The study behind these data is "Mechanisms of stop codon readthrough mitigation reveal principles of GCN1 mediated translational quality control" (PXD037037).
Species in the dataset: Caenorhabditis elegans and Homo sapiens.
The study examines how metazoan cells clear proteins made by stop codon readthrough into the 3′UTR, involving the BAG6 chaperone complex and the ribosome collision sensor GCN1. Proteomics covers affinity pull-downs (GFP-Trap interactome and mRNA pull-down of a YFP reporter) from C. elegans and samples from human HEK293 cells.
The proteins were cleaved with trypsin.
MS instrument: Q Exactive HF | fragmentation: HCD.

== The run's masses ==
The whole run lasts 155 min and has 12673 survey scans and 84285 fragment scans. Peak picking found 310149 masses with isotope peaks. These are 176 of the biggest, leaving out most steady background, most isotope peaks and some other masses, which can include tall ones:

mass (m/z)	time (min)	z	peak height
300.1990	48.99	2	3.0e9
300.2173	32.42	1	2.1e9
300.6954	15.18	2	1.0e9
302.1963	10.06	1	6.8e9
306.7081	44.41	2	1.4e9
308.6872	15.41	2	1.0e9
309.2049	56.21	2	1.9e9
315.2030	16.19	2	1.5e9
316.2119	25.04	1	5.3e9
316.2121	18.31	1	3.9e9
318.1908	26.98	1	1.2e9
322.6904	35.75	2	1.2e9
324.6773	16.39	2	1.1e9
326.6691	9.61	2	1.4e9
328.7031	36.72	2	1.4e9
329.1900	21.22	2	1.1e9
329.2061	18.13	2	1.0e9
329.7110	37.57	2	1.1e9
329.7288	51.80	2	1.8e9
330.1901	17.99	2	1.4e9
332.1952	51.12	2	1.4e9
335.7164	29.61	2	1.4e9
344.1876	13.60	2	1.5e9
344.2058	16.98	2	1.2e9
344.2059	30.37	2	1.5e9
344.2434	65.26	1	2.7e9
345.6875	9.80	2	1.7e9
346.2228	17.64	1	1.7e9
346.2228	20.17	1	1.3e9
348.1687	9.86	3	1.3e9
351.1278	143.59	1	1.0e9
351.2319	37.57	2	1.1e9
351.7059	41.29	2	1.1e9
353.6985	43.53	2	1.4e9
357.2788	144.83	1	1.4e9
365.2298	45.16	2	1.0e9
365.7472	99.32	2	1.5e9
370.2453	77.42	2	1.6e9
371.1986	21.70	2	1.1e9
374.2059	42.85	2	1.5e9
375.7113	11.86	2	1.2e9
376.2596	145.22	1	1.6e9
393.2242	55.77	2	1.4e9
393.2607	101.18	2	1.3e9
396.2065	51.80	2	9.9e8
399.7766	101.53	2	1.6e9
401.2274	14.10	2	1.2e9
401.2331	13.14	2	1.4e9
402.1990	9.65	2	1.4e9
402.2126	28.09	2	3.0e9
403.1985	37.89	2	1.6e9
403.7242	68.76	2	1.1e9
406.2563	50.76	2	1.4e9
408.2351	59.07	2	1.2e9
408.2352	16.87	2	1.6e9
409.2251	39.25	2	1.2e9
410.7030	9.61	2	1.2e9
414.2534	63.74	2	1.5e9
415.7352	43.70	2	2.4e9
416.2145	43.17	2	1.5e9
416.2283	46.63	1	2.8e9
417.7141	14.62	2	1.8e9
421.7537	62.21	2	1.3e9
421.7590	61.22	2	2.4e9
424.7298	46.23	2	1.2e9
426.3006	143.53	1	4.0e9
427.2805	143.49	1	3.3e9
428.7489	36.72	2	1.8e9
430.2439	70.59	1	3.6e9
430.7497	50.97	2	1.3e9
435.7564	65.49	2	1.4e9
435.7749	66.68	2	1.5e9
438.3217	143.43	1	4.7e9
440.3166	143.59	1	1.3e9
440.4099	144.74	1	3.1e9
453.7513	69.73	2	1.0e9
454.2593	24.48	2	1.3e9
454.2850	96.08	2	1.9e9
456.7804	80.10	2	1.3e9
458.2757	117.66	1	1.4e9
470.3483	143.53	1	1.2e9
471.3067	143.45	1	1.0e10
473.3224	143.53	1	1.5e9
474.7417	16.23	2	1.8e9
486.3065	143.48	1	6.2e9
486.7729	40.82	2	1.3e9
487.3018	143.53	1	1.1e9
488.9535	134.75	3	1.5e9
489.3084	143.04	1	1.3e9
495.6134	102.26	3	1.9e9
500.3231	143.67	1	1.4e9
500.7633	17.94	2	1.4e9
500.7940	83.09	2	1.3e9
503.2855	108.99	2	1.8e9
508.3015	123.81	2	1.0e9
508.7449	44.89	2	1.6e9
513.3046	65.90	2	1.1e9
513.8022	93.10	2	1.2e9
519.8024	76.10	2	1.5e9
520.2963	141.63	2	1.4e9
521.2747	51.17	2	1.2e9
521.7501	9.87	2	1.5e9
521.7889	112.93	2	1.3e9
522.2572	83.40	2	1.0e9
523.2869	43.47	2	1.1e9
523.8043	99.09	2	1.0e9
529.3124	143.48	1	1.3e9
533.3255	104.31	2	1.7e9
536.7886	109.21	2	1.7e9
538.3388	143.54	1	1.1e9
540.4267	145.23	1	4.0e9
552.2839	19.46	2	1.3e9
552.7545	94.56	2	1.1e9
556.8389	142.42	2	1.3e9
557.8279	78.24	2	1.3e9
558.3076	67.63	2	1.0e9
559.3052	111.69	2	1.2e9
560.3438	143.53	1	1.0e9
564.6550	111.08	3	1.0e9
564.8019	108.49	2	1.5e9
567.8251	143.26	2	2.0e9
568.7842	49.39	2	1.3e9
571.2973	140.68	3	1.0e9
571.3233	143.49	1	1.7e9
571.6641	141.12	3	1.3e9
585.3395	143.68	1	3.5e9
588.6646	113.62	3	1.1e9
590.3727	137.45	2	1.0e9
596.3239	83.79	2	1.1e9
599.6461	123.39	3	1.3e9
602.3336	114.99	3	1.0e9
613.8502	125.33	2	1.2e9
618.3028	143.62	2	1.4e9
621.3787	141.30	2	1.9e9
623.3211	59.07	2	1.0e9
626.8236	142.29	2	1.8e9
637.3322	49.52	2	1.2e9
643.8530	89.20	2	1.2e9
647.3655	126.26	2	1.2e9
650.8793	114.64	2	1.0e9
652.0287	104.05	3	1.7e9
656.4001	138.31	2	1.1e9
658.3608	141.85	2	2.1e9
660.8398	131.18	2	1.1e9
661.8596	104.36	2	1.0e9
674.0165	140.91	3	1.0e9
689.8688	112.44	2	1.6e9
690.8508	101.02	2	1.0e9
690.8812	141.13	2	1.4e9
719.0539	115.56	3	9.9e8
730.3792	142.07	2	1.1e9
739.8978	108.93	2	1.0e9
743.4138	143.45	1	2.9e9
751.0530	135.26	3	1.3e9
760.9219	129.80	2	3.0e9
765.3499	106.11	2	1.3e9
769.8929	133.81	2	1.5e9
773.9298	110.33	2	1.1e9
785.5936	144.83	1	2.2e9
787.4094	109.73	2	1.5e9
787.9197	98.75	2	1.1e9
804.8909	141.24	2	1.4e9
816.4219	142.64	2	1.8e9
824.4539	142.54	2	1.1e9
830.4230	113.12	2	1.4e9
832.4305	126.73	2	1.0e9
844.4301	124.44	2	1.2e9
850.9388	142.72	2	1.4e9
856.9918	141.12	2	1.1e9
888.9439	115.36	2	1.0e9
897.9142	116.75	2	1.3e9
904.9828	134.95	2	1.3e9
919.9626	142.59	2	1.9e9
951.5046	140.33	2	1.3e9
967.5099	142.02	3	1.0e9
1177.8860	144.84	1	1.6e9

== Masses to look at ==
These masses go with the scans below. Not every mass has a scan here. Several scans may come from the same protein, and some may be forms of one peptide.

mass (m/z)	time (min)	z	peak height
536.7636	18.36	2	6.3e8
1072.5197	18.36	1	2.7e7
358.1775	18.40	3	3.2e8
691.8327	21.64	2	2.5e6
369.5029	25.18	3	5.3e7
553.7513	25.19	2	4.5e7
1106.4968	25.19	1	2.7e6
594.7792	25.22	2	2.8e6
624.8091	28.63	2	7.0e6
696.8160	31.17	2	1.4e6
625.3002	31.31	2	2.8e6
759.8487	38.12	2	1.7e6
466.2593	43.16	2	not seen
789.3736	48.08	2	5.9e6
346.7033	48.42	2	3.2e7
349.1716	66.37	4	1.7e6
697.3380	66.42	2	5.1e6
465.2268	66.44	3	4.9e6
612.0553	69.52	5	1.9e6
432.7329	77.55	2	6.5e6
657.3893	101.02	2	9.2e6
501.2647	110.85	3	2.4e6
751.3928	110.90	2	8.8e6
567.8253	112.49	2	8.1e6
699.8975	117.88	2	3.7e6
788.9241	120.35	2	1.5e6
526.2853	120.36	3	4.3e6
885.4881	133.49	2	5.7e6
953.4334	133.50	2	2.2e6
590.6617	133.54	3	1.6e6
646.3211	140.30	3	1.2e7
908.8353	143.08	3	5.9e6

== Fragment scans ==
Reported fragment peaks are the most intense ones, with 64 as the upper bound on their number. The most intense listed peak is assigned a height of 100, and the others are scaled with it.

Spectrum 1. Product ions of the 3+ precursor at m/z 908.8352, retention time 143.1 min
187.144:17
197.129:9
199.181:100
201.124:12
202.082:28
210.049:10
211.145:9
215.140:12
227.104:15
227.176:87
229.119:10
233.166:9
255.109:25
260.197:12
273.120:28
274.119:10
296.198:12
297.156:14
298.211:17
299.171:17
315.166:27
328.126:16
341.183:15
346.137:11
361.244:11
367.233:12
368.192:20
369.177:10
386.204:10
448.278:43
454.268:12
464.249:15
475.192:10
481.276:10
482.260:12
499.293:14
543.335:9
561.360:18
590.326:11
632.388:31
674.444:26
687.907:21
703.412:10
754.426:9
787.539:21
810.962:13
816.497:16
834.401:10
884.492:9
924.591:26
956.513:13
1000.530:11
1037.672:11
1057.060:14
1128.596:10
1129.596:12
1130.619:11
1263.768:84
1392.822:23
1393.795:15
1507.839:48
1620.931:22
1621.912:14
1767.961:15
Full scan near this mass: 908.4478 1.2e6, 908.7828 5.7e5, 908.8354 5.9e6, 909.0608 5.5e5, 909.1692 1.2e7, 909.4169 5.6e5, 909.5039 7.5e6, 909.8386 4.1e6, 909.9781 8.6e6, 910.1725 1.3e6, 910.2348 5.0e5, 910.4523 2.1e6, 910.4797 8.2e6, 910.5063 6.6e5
Candidate: LLANSINSGSFIDEPELHLLISTLK [99%]
Protein: FHA domain-containing protein (slmp-1, U4PEB6)
Annotated peaks:
- 187.144: internal TL-CO
- 197.129: internal TL-H2O
- 199.181: a2+
- 201.124: internal SI
- 202.082: internal NS
- 215.140: internal TL
- 227.104: internal EP
- 227.176: b2+
- 229.119: internal ID
- 255.109: internal ANS-H2O
- 260.197: y2+
- 273.120: internal ANS
- 297.156: internal NSI-H2O
- 298.211: b3+
- 299.171: internal LAN
- 315.166: internal NSI
- 346.137: internal NSGS
- 361.244: y3+
- 386.204: internal LANS
- 448.278: y4+
- 481.276: b5-H2O+
- 482.260: b5-NH3+
- 499.293: b5+
- 561.360: y5+
- 590.326: internal PELHL
- 632.388: y11++
- 674.444: y6+
- 687.907: y12-H2O++
- 703.412: internal PELHLL
- 754.426: y13++
- 787.539: y7+
- 810.962: y14++
- 884.492: y15++
- 924.591: y8+
- 956.513: y17++
- 1037.672: y9+
- 1057.060: y19++
- 1130.619: b21-NH3++
- 1263.768: y11+
- 1392.822: y12+
- 1507.839: y13+
- 1620.931: y14+
- 1767.961: y15+

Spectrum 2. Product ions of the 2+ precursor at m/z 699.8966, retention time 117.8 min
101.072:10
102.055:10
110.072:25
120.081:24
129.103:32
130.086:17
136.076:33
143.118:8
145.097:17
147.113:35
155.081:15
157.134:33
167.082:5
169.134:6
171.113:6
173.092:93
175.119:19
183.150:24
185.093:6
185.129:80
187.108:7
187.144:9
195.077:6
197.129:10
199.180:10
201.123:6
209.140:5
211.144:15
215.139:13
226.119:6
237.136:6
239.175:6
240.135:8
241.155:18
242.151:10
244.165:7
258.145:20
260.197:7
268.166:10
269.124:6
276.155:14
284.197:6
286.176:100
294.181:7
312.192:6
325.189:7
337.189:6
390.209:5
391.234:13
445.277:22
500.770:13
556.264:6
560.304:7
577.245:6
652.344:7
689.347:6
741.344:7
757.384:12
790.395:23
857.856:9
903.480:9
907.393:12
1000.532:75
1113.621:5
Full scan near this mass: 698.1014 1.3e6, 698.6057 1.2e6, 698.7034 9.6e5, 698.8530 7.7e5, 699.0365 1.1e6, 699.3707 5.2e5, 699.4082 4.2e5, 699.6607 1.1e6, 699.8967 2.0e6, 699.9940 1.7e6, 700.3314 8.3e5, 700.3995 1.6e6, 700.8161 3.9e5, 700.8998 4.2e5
Candidate: TALLPITEDGQLK [99%]
Protein: UBC core domain-containing protein (ubc-6, Q18931)
Annotated peaks:
- 101.072: immonium Q
- 102.055: immonium E
- 129.103: y1-H2O+
- 130.086: y1-NH3+
- 145.097: a2+
- 147.113: y1+
- 155.081: b2-H2O+
- 157.134: internal AL-CO
- 173.092: b2+
- 183.150: internal LP-CO
- 185.129: internal AL
- 187.144: internal IT-CO
- 197.129: internal IT-H2O
- 211.144: internal LP
- 215.139: internal IT
- 242.151: internal QL
- 260.197: y2+
- 268.166: b3-H2O+
- 286.176: b3+
- 294.181: internal PIT-H2O
- 312.192: internal PIT
- 445.277: y4+
- 500.770: y9++
- 556.264: internal PITED
- 560.304: y5+
- 689.347: y6+
- 790.395: y7+
- 903.480: y8+
- 1000.532: y9+
- 1113.621: y10+

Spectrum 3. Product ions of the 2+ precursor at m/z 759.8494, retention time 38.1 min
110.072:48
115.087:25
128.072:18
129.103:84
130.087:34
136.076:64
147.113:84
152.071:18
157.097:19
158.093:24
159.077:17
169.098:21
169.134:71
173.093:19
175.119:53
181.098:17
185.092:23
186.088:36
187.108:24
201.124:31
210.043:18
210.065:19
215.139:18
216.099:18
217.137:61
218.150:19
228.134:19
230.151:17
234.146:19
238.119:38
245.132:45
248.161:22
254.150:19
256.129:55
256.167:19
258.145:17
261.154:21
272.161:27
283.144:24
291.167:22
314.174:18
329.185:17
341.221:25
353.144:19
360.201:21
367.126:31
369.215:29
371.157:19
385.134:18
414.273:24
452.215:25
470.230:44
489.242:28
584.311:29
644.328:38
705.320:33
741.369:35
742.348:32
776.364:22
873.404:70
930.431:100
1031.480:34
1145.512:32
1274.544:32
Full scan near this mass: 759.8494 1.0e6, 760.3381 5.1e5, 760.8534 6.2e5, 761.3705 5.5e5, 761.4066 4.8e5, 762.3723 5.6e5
Candidate: LMENTGPASEEGQR [99%]
Protein: FHA domain-containing protein (slmp-1, U4PEB6)
Annotated peaks:
- 158.093: y1-NH3+
- 175.119: y1+
- 217.137: a2+
- 238.119: internal TGP-H2O
- 245.132: b2+
- 256.129: internal TGP
- 360.201: y3+
- 489.242: y4+
- 705.320: y6+
- 776.364: y7+
- 873.404: y8+
- 930.431: y9+
- 1031.480: y10+
- 1145.512: y11+
- 1274.544: y12+

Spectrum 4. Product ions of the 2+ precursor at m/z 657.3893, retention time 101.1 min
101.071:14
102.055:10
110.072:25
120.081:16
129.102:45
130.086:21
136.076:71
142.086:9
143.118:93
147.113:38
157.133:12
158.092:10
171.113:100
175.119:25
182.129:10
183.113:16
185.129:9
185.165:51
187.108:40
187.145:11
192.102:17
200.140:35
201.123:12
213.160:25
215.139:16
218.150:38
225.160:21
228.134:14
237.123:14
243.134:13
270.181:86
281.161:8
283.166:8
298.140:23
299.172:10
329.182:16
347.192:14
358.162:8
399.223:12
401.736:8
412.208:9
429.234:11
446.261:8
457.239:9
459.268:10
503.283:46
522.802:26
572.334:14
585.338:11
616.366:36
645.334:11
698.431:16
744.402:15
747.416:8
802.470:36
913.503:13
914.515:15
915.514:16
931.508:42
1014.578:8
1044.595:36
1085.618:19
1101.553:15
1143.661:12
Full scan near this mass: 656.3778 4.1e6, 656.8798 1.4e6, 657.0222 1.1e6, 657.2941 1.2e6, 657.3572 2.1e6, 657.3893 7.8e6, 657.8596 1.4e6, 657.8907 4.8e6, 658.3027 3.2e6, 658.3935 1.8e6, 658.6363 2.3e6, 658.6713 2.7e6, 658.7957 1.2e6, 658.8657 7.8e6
Candidate: GIVLEK[Carboxymethyl]IGVEAK [75%]; else something else [25%]
Protein: Small ribosomal subunit protein uS12 (rps-23, Q19877), if the peptide is right
Annotated peaks:
- 102.055: immonium E
- 129.102: y1-H2O+
- 130.086: y1-NH3+
- 143.118: a2+
- 147.113: y1+
- 171.113: b2+
- 185.165: internal IV-CO
- 200.140: y2-H2O+
- 201.123: y2-NH3+
- 213.160: internal IV
- 215.139: internal LE-CO
- 218.150: y2+
- 243.134: internal LE
- 270.181: b3+
- 329.182: y3-H2O+
- 347.192: y3+
- 399.223: internal IGVE
- 401.736: y7++
- 429.234: y4-NH3+
- 446.261: y4+
- 503.283: y5+
- 522.802: y9++
- 572.334: y10++
- 616.366: y6+
- 802.470: y7+
- 913.503: y8-H2O+
- 931.508: y8+
- 1044.595: y9+
- 1143.661: y10+

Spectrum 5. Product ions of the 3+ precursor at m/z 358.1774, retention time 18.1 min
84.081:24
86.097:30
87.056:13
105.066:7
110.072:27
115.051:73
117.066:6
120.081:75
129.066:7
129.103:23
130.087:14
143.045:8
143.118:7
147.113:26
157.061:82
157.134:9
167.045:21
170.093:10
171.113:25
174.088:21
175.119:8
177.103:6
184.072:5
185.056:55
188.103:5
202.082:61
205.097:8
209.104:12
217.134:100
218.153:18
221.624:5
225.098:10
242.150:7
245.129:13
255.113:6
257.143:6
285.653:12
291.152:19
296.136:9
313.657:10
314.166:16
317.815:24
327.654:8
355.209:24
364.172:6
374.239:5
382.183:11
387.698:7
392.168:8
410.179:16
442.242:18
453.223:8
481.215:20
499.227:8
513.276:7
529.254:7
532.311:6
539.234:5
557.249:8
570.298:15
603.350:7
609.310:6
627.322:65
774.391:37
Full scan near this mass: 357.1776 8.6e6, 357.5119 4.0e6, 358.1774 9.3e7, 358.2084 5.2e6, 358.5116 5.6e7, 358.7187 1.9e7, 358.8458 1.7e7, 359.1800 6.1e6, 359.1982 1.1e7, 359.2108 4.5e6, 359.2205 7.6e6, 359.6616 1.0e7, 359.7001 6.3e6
Candidate: SNPFGGASHAK [99%]
Protein: Small ribosomal subunit protein uS12 (rps-23, Q19877)
Annotated peaks:
- 84.081: immonium K-NH3
- 87.056: immonium N
- 110.072: immonium H
- 115.051: internal GG
- 120.081: immonium F
- 129.066: internal GA
- 129.103: y1-H2O+
- 130.087: y1-NH3+
- 147.113: y1+
- 174.088: a2+
- 177.103: internal FG-CO
- 184.072: b2-H2O+
- 185.056: b2-NH3+
- 202.082: b2+
- 205.097: internal FG
- 209.104: internal HA
- 217.134: internal PF-CO
- 218.153: y2+
- 221.624: y4++
- 225.098: internal SH
- 245.129: internal PF
- 257.143: y5++
- 285.653: y6++
- 291.152: y9+++
- 296.136: internal ASH
- 314.166: y7++
- 355.209: y3+
- 387.698: y8++
- 442.242: y4+
- 513.276: y5+
- 570.298: y6+
- 609.310: y7-H2O+
- 627.322: y7+
- 774.391: y8+

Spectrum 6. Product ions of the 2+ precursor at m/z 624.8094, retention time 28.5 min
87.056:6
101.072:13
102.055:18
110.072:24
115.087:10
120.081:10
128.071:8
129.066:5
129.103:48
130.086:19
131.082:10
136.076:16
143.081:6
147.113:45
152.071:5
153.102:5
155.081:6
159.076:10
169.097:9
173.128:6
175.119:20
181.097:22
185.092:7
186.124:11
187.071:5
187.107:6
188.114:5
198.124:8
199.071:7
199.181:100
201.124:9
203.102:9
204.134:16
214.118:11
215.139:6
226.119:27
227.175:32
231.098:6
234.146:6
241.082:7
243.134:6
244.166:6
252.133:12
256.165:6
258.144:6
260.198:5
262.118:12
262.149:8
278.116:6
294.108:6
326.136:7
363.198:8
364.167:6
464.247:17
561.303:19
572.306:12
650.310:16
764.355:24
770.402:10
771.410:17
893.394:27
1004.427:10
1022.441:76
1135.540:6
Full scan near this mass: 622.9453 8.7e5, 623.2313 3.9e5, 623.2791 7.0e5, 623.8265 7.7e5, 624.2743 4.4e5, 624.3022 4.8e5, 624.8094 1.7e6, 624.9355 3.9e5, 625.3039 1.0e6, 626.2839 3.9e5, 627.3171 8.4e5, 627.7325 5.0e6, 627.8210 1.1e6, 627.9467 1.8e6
Candidate: LIEENGETTSR [99%]
Protein: FHA domain-containing protein (slmp-1, U4PEB6)
Annotated peaks:
- 87.056: immonium N
- 102.055: immonium E
- 175.119: y1+
- 199.181: a2+
- 227.175: b2+
- 262.149: y2+
- 363.198: y3+
- 464.247: y4+
- 650.310: y6+
- 764.355: y7+
- 893.394: y8+
- 1004.427: y9-H2O+
- 1022.441: y9+

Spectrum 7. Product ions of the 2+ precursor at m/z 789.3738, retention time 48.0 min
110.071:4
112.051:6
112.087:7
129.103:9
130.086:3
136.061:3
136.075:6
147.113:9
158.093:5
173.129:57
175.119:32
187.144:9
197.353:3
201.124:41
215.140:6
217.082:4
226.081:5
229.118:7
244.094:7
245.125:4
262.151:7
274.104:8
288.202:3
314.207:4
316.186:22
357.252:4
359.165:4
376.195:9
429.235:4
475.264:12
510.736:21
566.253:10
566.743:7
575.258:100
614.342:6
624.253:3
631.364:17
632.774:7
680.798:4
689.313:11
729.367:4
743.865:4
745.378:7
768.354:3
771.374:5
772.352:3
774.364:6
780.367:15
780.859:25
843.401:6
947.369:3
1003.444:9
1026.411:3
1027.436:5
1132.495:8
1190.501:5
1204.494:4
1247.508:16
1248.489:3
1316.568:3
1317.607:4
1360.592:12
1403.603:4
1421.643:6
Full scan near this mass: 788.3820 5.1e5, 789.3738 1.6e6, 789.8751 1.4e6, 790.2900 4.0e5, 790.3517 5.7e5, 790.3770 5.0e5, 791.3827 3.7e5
Candidate: SILDEC[Carbamidomethyl]NDRVNSR [99%]
Protein: Cytochrome b-c1 complex subunit 6 (CELE_T27E9.2, O45864)
Annotated peaks:
- 112.087: immonium R-NH3
- 158.093: y1-NH3+
- 173.129: a2+
- 175.119: y1+
- 201.124: b2+
- 229.118: internal LD
- 245.125: y2-NH3+
- 262.151: y2+
- 314.207: b3+
- 359.165: y3-NH3+
- 376.195: y3+
- 429.235: b4+
- 475.264: y4+
- 510.736: y8++
- 566.253: y9-H2O++
- 566.743: y9-NH3++
- 575.258: y9++
- 614.342: y5-NH3+
- 624.253: y10-NH3++
- 631.364: y5+
- 632.774: y10++
- 680.798: y11-NH3++
- 689.313: y11++
- 729.367: y6-NH3+
- 780.367: prec-H2O++
- 780.859: prec-NH3++
- 843.401: y7-NH3+
- 1003.444: y8-NH3+
- 1247.508: y10-NH3+
- 1360.592: y11-NH3+

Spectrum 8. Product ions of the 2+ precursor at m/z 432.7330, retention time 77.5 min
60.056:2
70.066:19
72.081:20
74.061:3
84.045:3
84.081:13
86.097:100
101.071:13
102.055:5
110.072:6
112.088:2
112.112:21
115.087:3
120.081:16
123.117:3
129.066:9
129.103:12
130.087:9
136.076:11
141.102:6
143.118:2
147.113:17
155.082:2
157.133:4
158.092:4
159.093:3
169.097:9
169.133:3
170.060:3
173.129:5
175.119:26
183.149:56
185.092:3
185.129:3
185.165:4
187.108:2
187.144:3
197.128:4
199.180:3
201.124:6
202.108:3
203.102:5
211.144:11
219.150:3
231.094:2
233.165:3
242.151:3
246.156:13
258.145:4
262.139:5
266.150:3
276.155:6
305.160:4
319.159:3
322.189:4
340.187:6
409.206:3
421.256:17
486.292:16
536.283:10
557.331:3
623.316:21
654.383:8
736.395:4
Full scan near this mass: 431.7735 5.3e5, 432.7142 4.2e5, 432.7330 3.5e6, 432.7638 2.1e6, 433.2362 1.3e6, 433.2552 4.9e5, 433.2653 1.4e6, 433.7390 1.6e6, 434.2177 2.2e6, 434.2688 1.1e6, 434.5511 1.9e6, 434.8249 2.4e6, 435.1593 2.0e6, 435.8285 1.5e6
Candidate: QLSM[Oxidation]TLR [95%]
Protein: Cyclin-dependent kinase 16 (CDK16, Q00536, Homo sapiens)
Annotated peaks:
- 74.061: immonium T
- 84.045: immonium Q-NH3
- 86.097: immonium L/I
- 101.071: a1+
- 112.088: immonium R-NH3
- 158.092: y1-NH3+
- 175.119: y1+
- 242.151: b2+
- 536.283: y4+
- 623.316: y5+
- 736.395: y6+

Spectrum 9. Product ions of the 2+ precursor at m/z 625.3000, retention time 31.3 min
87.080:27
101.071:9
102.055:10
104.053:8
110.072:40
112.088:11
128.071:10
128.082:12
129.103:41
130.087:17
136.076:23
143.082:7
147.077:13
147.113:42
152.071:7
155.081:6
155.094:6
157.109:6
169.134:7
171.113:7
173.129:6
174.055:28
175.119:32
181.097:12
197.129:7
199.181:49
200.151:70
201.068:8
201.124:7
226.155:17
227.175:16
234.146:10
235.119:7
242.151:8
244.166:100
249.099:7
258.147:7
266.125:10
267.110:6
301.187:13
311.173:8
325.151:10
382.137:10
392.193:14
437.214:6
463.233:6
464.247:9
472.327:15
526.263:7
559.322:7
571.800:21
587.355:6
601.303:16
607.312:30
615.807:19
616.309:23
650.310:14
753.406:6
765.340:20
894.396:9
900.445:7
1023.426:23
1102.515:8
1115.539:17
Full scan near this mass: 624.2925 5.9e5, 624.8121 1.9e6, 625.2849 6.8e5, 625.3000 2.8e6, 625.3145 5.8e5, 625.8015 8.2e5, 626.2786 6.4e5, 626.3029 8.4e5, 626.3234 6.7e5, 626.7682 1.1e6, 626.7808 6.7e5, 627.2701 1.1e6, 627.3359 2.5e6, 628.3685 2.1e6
Relative to scan 6, the neutral mass is about 0.98 Da heavier. Recurring here: that scan's b2+, y1+, y4+ and y6+. Moved by the same mass: scan 6's y7+ to 765.340, y9+ to 1023.426.
Candidate: LIEEN[Deamidated]GETTSR [90%]
Protein: FHA domain-containing protein (slmp-1, U4PEB6)
Annotated peaks:
- 102.055: immonium E
- 112.088: immonium R-NH3
- 157.109: y1-H2O+
- 175.119: y1+
- 199.181: a2+
- 227.175: b2+
- 464.247: y4+
- 650.310: y6+
- 765.340: y7+
- 1023.426: y9+

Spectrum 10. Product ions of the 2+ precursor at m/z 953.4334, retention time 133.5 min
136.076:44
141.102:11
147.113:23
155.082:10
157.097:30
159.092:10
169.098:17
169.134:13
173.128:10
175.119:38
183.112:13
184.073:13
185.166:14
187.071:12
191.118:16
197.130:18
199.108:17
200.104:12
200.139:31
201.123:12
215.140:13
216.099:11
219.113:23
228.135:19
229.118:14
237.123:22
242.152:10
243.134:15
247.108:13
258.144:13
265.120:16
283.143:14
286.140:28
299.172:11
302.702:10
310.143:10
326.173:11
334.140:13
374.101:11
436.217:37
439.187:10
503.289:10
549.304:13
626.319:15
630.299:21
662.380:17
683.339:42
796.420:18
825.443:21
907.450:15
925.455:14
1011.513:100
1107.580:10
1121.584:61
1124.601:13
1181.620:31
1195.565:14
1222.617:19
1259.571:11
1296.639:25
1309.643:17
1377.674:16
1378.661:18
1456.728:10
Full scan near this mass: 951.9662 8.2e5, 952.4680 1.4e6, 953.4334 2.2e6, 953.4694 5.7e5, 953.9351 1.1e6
Candidate: FAEDM[Oxidation]DGIGEYLLSSSR [99%]
Protein: UDP-glucuronosyltransferase (ugt-49, Q17399)
Annotated peaks:
- 136.076: immonium Y
- 175.119: y1+
- 191.118: a2+
- 219.113: b2+
- 228.135: internal GIG
- 286.140: internal DGI
- 436.217: y4+
- 549.304: y5+
- 662.380: y6+
- 825.443: y7+
- 1011.513: y9+
- 1107.580: y10-NH3+
- 1124.601: y10+
- 1181.620: y11+
- 1296.639: y12+

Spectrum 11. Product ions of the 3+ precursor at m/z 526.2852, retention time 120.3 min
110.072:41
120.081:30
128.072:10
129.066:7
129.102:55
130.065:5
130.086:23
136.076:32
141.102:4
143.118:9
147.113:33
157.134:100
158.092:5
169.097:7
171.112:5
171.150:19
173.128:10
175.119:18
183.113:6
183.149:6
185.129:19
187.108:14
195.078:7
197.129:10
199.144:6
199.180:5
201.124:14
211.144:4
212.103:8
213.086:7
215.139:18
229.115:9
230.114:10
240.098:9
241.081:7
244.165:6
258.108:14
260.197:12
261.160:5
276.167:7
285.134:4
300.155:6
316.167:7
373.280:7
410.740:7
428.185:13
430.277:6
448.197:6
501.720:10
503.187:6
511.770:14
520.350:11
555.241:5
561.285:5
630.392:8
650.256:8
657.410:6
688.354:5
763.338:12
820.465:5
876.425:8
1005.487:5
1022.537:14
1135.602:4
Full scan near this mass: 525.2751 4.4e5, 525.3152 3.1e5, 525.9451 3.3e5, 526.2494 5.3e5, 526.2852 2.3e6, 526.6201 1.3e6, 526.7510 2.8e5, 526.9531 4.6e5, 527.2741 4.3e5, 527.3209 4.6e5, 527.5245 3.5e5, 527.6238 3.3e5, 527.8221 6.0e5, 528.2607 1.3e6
Candidate: AIQEISDYHFLIK [99%]
Protein: UDP-glucuronosyltransferase (ugt-49, Q17399)
Annotated peaks:
- 110.072: immonium H
- 120.081: immonium F
- 129.102: y1-H2O+
- 130.086: y1-NH3+
- 136.076: immonium Y
- 147.113: y1+
- 157.134: a2+
- 173.128: internal IS-CO
- 183.113: internal IS-H2O
- 185.129: b2+
- 201.124: internal IS
- 230.114: internal QE-CO
- 240.098: internal QE-H2O
- 258.108: internal QE
- 260.197: y2+
- 261.160: internal FL
- 285.134: internal HF
- 373.280: y3+
- 410.740: y6++
- 448.197: internal YHF
- 503.187: internal SDYH
- 511.770: y8++
- 520.350: y4+
- 561.285: internal YHFL
- 657.410: y5+
- 688.354: y11-NH3++
- 820.465: y6+
- 1022.537: y8+

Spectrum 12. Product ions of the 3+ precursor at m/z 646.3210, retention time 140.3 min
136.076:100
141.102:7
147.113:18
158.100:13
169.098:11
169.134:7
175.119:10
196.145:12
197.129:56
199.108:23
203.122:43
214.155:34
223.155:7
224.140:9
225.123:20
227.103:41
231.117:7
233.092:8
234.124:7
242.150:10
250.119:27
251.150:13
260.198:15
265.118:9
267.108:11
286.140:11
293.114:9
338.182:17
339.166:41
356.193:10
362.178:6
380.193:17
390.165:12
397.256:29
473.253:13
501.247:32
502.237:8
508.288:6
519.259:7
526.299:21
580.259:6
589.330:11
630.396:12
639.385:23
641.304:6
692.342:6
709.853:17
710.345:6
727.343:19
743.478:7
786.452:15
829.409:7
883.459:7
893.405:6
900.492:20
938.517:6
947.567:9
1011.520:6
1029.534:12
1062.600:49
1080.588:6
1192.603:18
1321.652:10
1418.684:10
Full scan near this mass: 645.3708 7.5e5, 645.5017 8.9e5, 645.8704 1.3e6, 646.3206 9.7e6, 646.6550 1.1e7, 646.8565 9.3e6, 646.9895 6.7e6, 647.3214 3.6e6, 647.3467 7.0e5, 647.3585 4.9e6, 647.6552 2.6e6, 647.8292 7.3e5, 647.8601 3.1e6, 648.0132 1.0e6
Candidate: QINYPEYENFLEHLK [99%]
Protein: Dihydroxyacetone phosphate acyltransferase (acl-7, G5EFP8)
Annotated peaks:
- 136.076: immonium Y
- 147.113: y1+
- 199.108: internal PE-CO
- 214.155: a2+
- 223.155: internal HL-CO
- 224.140: b2-H2O+
- 225.123: b2-NH3+
- 227.103: internal PE
- 242.150: b2+
- 251.150: internal HL
- 260.198: y2+
- 265.118: internal EY-CO
- 267.108: internal EH
- 293.114: internal EY
- 338.182: b3-H2O+
- 339.166: b3-NH3+
- 356.193: b3+
- 380.193: internal LEH
- 390.165: internal YPE
- 397.256: y3+
- 501.247: b4-H2O+
- 508.288: y4-H2O+
- 519.259: b4+
- 526.299: y4+
- 639.385: y5+
- 709.853: y11++
- 727.343: b6-H2O+
- 786.452: y6+
- 900.492: y7+
- 1011.520: y8-H2O+
- 1029.534: y8+
- 1192.603: y9+
- 1321.652: y10+

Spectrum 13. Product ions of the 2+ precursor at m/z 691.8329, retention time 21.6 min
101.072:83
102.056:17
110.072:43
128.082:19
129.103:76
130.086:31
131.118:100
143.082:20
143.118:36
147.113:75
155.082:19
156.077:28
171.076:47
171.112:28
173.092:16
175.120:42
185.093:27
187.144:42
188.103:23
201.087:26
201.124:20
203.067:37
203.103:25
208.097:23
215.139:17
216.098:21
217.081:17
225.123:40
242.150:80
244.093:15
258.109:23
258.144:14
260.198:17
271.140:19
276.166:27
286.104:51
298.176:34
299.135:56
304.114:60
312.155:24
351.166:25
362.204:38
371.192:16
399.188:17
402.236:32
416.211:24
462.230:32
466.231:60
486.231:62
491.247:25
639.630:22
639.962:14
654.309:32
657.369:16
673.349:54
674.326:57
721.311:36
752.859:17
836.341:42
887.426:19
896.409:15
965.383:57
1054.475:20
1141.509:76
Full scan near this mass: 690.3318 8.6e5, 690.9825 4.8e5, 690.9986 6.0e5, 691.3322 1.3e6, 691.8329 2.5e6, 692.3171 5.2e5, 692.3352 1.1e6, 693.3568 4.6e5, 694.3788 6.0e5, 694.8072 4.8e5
Candidate: LQSGTNQYESQK [99%]
Protein: CaLponIn-liKe proteins (clik-3, O61848)
Annotated peaks:
- 101.072: immonium Q
- 102.056: immonium E
- 129.103: y1-H2O+
- 130.086: y1-NH3+
- 147.113: y1+
- 225.123: b2-NH3+
- 242.150: b2+
- 258.144: y2-NH3+
- 312.155: b3-NH3+
- 362.204: y3+
- 491.247: y4+
- 654.309: y5+
- 896.409: y7+
- 1054.475: y9+
- 1141.509: y10+

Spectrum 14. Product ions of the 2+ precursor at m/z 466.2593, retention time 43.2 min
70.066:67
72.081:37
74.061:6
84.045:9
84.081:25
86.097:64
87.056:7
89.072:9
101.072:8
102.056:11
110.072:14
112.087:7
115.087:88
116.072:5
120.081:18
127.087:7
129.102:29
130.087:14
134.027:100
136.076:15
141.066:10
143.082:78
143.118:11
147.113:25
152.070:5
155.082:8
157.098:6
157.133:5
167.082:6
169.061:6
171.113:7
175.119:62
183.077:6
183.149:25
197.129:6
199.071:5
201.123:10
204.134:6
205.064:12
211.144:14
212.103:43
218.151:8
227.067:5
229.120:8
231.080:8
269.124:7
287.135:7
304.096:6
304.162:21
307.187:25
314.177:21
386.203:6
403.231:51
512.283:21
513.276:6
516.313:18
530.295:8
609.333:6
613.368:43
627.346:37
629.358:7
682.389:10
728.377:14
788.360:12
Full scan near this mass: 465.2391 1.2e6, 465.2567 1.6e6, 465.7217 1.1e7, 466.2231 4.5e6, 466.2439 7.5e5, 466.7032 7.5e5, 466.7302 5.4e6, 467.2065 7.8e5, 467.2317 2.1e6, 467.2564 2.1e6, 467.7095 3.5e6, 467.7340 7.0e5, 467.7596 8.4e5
Candidate: TVIDALDGK [45%]; else something else [55%]
Protein: Potassium channel domain-containing protein (twk-23, I2HAD3), if the peptide is right
Annotated peaks:
- 72.081: immonium V
- 74.061: a1+
- 84.081: immonium K-NH3
- 86.097: immonium L/I
- 129.102: y1-H2O+
- 130.087: y1-NH3+
- 147.113: y1+
- 201.123: b2+
- 204.134: y2+
- 728.377: b7+

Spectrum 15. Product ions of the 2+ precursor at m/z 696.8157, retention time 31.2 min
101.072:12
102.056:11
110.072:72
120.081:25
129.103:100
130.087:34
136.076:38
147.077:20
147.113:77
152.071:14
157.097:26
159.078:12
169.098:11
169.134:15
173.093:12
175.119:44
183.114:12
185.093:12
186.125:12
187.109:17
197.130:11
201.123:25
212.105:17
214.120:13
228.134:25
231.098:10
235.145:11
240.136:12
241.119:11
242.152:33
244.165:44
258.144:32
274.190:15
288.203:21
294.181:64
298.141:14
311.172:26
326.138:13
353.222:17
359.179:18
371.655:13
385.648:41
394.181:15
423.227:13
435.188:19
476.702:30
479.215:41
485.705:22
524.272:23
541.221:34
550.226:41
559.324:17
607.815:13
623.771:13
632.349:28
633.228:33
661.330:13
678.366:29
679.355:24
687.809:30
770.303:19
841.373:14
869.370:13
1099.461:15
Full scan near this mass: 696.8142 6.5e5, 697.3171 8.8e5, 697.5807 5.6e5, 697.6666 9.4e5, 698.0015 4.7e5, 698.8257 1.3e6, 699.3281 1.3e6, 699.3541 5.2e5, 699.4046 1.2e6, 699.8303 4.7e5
Candidate: not identified

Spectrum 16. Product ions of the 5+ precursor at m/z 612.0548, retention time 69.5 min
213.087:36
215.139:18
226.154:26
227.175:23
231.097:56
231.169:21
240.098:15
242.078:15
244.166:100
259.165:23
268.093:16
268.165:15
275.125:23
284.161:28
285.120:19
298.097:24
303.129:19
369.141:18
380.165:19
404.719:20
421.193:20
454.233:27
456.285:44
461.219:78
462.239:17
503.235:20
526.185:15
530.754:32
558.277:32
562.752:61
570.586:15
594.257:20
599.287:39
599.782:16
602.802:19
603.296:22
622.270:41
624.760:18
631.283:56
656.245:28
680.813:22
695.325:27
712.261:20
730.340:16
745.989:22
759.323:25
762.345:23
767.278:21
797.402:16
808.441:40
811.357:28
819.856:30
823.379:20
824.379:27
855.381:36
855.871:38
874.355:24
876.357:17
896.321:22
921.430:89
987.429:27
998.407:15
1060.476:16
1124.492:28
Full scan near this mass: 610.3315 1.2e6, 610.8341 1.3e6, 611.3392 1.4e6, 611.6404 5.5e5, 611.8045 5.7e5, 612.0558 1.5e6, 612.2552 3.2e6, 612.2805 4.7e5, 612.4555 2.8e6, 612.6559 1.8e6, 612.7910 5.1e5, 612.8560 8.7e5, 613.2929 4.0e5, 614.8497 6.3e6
Candidate: SNTEETC[Carbamidomethyl]HQEMADYVHHLDHC[Carbamidomethyl]AM[Oxidation]PK [99%]
Protein: Cytochrome b-c1 complex subunit 6 (CELE_T27E9.2, O45864)
Annotated peaks:
- 226.154: y2-H2O+
- 244.166: y2+
- 285.120: b3-H2O+
- 303.129: b3+
- 380.165: y6++
- 421.193: y10+++
- 462.239: y4+
- 503.235: internal HHLD
- 530.754: y9-CH4SO++
- 562.752: y9++
- 570.586: y14+++
- 622.270: y5+
- 631.283: y10++
- 680.813: y11++
- 695.325: y6-CH4SO+
- 759.323: y6+
- 762.345: y12++
- 767.278: b13++
- 811.357: y13-NH3++
- 819.856: y13++
- 823.379: y14-CH4SO++
- 855.381: y14++
- 874.355: y7+
- 987.429: y8+
- 1124.492: y9+

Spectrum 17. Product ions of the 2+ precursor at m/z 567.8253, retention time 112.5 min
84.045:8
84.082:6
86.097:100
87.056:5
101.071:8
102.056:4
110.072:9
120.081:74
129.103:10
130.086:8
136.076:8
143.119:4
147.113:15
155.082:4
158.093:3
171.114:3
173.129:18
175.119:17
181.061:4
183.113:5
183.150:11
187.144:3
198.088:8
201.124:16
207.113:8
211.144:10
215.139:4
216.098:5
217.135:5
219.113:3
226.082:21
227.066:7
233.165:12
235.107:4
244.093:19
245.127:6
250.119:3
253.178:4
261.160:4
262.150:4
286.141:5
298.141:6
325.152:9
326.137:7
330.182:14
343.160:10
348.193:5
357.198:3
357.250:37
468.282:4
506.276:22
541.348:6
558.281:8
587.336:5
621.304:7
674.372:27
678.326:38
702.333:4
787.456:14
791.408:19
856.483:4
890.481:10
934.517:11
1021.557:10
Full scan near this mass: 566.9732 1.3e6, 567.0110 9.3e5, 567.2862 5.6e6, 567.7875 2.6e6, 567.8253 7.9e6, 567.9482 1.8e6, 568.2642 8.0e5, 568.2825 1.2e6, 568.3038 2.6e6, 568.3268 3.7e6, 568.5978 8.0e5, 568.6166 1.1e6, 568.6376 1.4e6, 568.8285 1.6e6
Candidate: LSFLSTEPIK [99%]
Protein: Dihydroxyacetone phosphate acyltransferase (acl-7, G5EFP8)
Annotated peaks:
- 84.045: immonium E-H2O
- 84.082: immonium K-NH3
- 86.097: immonium L/I
- 102.056: immonium E
- 120.081: immonium F
- 129.103: y1-H2O+
- 130.086: y1-NH3+
- 147.113: y1+
- 173.129: a2+
- 183.113: b2-H2O+
- 183.150: internal PI-CO
- 201.124: b2+
- 207.113: internal SF-CO
- 211.144: internal PI
- 233.165: internal FL-CO
- 235.107: internal SF
- 261.160: internal FL
- 330.182: b3-H2O+
- 348.193: b3+
- 357.250: y3+
- 468.282: y4-H2O+
- 587.336: y5+
- 674.372: y6+
- 787.456: y7+
- 934.517: y8+
- 1021.557: y9+

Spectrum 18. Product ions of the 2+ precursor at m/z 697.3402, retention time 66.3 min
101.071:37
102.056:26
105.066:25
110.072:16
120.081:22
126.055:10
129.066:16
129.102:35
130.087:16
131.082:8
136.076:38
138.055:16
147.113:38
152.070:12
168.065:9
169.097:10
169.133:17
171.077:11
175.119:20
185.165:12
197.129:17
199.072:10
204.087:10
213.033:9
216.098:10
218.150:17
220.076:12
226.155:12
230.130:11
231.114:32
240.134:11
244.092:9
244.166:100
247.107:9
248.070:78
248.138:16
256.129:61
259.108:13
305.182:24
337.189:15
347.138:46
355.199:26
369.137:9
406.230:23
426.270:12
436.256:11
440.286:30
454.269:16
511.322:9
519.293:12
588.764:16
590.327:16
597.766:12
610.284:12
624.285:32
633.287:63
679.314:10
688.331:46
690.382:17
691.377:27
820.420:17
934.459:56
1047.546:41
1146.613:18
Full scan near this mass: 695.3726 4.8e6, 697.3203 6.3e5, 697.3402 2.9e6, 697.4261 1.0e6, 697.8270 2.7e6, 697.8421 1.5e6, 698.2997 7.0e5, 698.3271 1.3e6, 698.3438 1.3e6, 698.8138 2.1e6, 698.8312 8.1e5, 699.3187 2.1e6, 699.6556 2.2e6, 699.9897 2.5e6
Candidate: SC[Carbamidomethyl]VINETASGLSR [99%]
Protein: FHA domain-containing protein (slmp-1, U4PEB6)
Annotated peaks:
- 102.056: immonium E
- 175.119: y1+
- 216.098: internal ASG
- 220.076: a2+
- 248.070: b2+
- 337.189: y7-H2O++
- 347.138: b3+
- 519.293: y5+
- 590.327: y6+
- 688.331: prec-H2O++
- 691.377: y7+
- 820.420: y8+
- 934.459: y9+
- 1047.546: y10+
- 1146.613: y11+

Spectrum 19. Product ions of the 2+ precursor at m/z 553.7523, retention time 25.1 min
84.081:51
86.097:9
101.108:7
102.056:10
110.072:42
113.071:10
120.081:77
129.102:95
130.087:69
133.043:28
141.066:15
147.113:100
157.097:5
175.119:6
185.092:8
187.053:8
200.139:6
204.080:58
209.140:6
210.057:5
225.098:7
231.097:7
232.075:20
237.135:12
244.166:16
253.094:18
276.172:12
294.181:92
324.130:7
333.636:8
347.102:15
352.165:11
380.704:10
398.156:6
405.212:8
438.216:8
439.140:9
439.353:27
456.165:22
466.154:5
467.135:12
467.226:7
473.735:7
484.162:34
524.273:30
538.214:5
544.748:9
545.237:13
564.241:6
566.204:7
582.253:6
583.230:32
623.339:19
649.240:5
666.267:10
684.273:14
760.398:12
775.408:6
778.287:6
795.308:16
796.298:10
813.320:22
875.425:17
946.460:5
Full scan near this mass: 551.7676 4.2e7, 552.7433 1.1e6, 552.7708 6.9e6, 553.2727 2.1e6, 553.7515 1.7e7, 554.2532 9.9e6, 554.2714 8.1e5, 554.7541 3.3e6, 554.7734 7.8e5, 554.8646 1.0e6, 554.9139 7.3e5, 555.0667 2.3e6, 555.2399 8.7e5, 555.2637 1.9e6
Candidate: C[Carbamidomethyl]ADHVTEFK [99%]
Protein: Cytochrome b-c1 complex subunit 6 (CELE_T27E9.2, O45864)
Annotated peaks:
- 84.081: immonium K-NH3
- 101.108: immonium K
- 102.056: immonium E
- 110.072: immonium H
- 120.081: immonium F
- 129.102: y1-H2O+
- 130.087: y1-NH3+
- 133.043: a1+
- 147.113: y1+
- 204.080: a2+
- 209.140: internal HV-CO
- 225.098: internal DH-CO
- 231.097: internal TE
- 232.075: b2+
- 237.135: internal HV
- 253.094: internal DH
- 276.172: y2-H2O+
- 294.181: y2+
- 324.130: internal ADH
- 333.636: b6-H2O++
- 347.102: b3+
- 380.704: y6++
- 398.156: b7-H2O++
- 405.212: y3-H2O+
- 438.216: y7++
- 456.165: a4+
- 466.154: b4-H2O+
- 467.226: internal HVTE
- 473.735: y8++
- 484.162: b4+
- 524.273: y4+
- 544.748: prec-H2O++
- 545.237: prec-NH3++
- 583.230: b5+
- 623.339: y5+
- 666.267: b6-H2O+
- 684.273: b6+
- 760.398: y6+
- 795.308: b7-H2O+
- 813.320: b7+
- 875.425: y7+
- 946.460: y8+

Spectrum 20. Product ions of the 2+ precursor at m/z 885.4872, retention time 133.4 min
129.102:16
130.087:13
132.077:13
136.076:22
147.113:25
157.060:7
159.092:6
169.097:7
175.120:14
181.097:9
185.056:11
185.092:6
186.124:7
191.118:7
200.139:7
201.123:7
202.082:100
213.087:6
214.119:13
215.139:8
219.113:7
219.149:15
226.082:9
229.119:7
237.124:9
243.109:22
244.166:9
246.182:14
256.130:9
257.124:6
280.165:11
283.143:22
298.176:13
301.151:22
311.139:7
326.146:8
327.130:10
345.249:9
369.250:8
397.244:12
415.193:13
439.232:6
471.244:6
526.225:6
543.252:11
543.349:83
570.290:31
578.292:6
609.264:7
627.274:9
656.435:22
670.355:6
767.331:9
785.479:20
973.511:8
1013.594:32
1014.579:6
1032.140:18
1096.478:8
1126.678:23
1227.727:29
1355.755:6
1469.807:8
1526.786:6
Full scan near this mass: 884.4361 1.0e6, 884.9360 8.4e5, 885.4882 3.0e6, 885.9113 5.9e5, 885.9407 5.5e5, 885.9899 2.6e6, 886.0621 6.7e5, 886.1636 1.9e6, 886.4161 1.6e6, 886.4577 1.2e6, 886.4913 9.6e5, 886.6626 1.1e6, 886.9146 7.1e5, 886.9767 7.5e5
Candidate: SNVNQTLEVELPTVVK [99%]
Protein: E3 ubiquitin-protein ligase hecd-1 (hecd-1, V6CLA2)
Annotated peaks:
- 129.102: y1-H2O+
- 130.087: y1-NH3+
- 147.113: y1+
- 185.056: b2-NH3+
- 186.124: internal NV-CO
- 201.123: internal TV
- 202.082: b2+
- 214.119: internal NV
- 215.139: internal TL
- 229.119: internal EV
- 243.109: internal NQ
- 246.182: y2+
- 280.165: internal PTV-H2O
- 283.143: b3-H2O+
- 298.176: internal PTV
- 301.151: b3+
- 345.249: y3+
- 397.244: internal PTVV
- 415.193: b4+
- 471.244: internal LEVE
- 526.225: b5-NH3+
- 543.252: b5+
- 543.349: y5+
- 627.274: b6-NH3+
- 656.435: y6+
- 785.479: y7+
- 1013.594: y9+
- 1126.678: y10+
- 1227.727: y11+
- 1469.807: y13+

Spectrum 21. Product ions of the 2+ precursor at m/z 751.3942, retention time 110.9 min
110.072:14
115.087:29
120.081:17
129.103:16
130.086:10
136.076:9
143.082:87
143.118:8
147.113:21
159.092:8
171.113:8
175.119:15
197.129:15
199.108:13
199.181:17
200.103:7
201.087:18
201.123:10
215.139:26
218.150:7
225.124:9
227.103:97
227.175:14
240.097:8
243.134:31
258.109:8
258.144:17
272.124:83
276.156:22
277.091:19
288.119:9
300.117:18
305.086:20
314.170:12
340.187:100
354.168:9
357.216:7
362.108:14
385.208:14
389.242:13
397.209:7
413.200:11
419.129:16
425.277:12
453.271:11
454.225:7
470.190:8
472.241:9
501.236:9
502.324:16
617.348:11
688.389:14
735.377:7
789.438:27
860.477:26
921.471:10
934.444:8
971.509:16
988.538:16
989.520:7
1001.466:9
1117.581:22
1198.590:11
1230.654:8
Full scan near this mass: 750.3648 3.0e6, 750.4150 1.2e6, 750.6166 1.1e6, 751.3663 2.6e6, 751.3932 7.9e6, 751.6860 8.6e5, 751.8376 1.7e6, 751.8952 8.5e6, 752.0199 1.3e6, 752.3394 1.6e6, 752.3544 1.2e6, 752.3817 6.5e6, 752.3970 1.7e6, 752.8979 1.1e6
Candidate: AAELEQATADLIEK [99%]
Protein: FHA domain-containing protein (slmp-1, U4PEB6)
Annotated peaks:
- 115.087: a2+
- 129.103: y1-H2O+
- 130.086: y1-NH3+
- 143.082: b2+
- 147.113: y1+
- 258.144: y2-H2O+
- 272.124: b3+
- 276.156: y2+
- 288.119: internal TAD
- 314.170: internal AEL
- 357.216: a4+
- 385.208: b4+
- 389.242: y3+
- 502.324: y4+
- 617.348: y5+
- 688.389: y6+
- 789.438: y7+
- 860.477: y8+
- 971.509: y9-NH3+
- 988.538: y9+
- 1117.581: y10+
- 1230.654: y11+

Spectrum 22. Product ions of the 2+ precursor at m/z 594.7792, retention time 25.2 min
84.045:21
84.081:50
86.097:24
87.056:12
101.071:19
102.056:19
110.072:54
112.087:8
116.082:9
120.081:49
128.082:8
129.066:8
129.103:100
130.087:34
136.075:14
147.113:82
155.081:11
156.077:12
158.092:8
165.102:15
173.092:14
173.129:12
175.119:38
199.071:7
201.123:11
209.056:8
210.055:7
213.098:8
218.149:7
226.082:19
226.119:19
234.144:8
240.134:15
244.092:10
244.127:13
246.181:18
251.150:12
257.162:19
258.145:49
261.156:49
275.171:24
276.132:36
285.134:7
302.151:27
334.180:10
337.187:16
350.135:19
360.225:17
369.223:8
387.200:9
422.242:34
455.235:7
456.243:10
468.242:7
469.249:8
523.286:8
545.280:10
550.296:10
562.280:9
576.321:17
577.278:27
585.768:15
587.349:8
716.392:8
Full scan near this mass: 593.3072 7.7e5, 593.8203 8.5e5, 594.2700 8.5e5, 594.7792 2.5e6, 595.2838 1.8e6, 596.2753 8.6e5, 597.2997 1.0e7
Candidate: ENNDENLVNK [99%]
Protein: E3 ubiquitin-protein ligase hecd-1 (hecd-1, V6CLA2)
Annotated peaks:
- 84.045: immonium E-H2O
- 84.081: immonium K-NH3
- 86.097: immonium L/I
- 87.056: immonium N
- 102.056: a1+
- 129.103: y1-H2O+
- 130.087: y1-NH3+
- 147.113: y1+
- 226.082: b2-H2O+
- 244.092: b2+
- 244.127: y2-NH3+
- 261.156: y2+
- 360.225: y3+
- 456.243: internal ENLV
- 585.768: prec-H2O++
- 587.349: y5+
- 716.392: y6+

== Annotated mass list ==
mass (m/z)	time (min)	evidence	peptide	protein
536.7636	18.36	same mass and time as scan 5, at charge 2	SNPFGGASHAK	rps-23
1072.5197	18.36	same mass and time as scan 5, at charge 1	SNPFGGASHAK	rps-23
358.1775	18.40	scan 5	SNPFGGASHAK	rps-23
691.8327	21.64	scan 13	LQSGTNQYESQK	clik-3
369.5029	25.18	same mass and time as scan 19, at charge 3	C[Carbamidomethyl]ADHVTEFK	Cytochrome b-c1 complex subunit 6 (O45864)
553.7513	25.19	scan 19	C[Carbamidomethyl]ADHVTEFK	Cytochrome b-c1 complex subunit 6 (O45864)
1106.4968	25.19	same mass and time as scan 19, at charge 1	C[Carbamidomethyl]ADHVTEFK	Cytochrome b-c1 complex subunit 6 (O45864)
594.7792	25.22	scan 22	ENNDENLVNK	hecd-1
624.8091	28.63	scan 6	LIEENGETTSR	slmp-1
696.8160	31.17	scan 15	unassigned	-
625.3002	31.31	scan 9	LIEEN[Deamidated]GETTSR	slmp-1
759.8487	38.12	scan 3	LMENTGPASEEGQR	slmp-1
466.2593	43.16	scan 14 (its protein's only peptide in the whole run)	TVIDALDGK (only a guess)	twk-23, if the peptide is right (rests on one peptide)
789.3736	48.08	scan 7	SILDEC[Carbamidomethyl]NDRVNSR	Cytochrome b-c1 complex subunit 6 (O45864)
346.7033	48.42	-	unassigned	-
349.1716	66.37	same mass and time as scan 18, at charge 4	SC[Carbamidomethyl]VINETASGLSR	slmp-1
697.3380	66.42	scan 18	SC[Carbamidomethyl]VINETASGLSR	slmp-1
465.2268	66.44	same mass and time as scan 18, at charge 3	SC[Carbamidomethyl]VINETASGLSR	slmp-1
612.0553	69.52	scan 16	SNTEETC[Carbamidomethyl]HQEMADYVHHLDHC[Carbamidomethyl]AM[Oxidation]PK	Cytochrome b-c1 complex subunit 6 (O45864)
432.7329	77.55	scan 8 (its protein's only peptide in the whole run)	QLSM[Oxidation]TLR	CDK16 (rests on one peptide)
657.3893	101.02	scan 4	GIVLEK[Carboxymethyl]IGVEAK (uncertain)	rps-23, if the peptide is right
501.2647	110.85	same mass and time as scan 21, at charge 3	AAELEQATADLIEK	slmp-1
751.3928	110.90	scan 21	AAELEQATADLIEK	slmp-1
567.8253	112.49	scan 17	LSFLSTEPIK	acl-7
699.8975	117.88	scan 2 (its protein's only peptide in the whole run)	TALLPITEDGQLK	ubc-6 (rests on one peptide)
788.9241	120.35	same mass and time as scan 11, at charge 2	AIQEISDYHFLIK	ugt-49
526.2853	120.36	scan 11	AIQEISDYHFLIK	ugt-49
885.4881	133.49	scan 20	SNVNQTLEVELPTVVK	hecd-1
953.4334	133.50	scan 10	FAEDM[Oxidation]DGIGEYLLSSSR	ugt-49
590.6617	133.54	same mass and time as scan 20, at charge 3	SNVNQTLEVELPTVVK	hecd-1
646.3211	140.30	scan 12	QINYPEYENFLEHLK	acl-7
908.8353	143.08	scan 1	LLANSINSGSFIDEPELHLLISTLK	slmp-1

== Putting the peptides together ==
- Scans 1, 3, 6, 9, 18 and 21: 5 peptides of FHA domain-containing protein (slmp-1, U4PEB6). These scans cover residues 139-152, 261-271, 311-324 and 348-385 of its 578 residues.
- Scans 7, 16 and 19: 3 peptides of Cytochrome b-c1 complex subunit 6 (CELE_T27E9.2, O45864). These scans cover residues 23-69 of its 75 residues.
- Scans 10 and 11: 2 peptides of UDP-glucuronosyltransferase (ugt-49, Q17399). These scans cover residues 79-95 and 314-326 of its 525 residues.
- Scans 12 and 17: 2 peptides of Dihydroxyacetone phosphate acyltransferase (acl-7, G5EFP8). These scans cover residues 10-24 and 616-625 of its 671 residues.
- Scans 20 and 22: 2 peptides of E3 ubiquitin-protein ligase hecd-1 (hecd-1, V6CLA2). These scans cover residues 1130-1139 and 1975-1990 of its 2648 residues.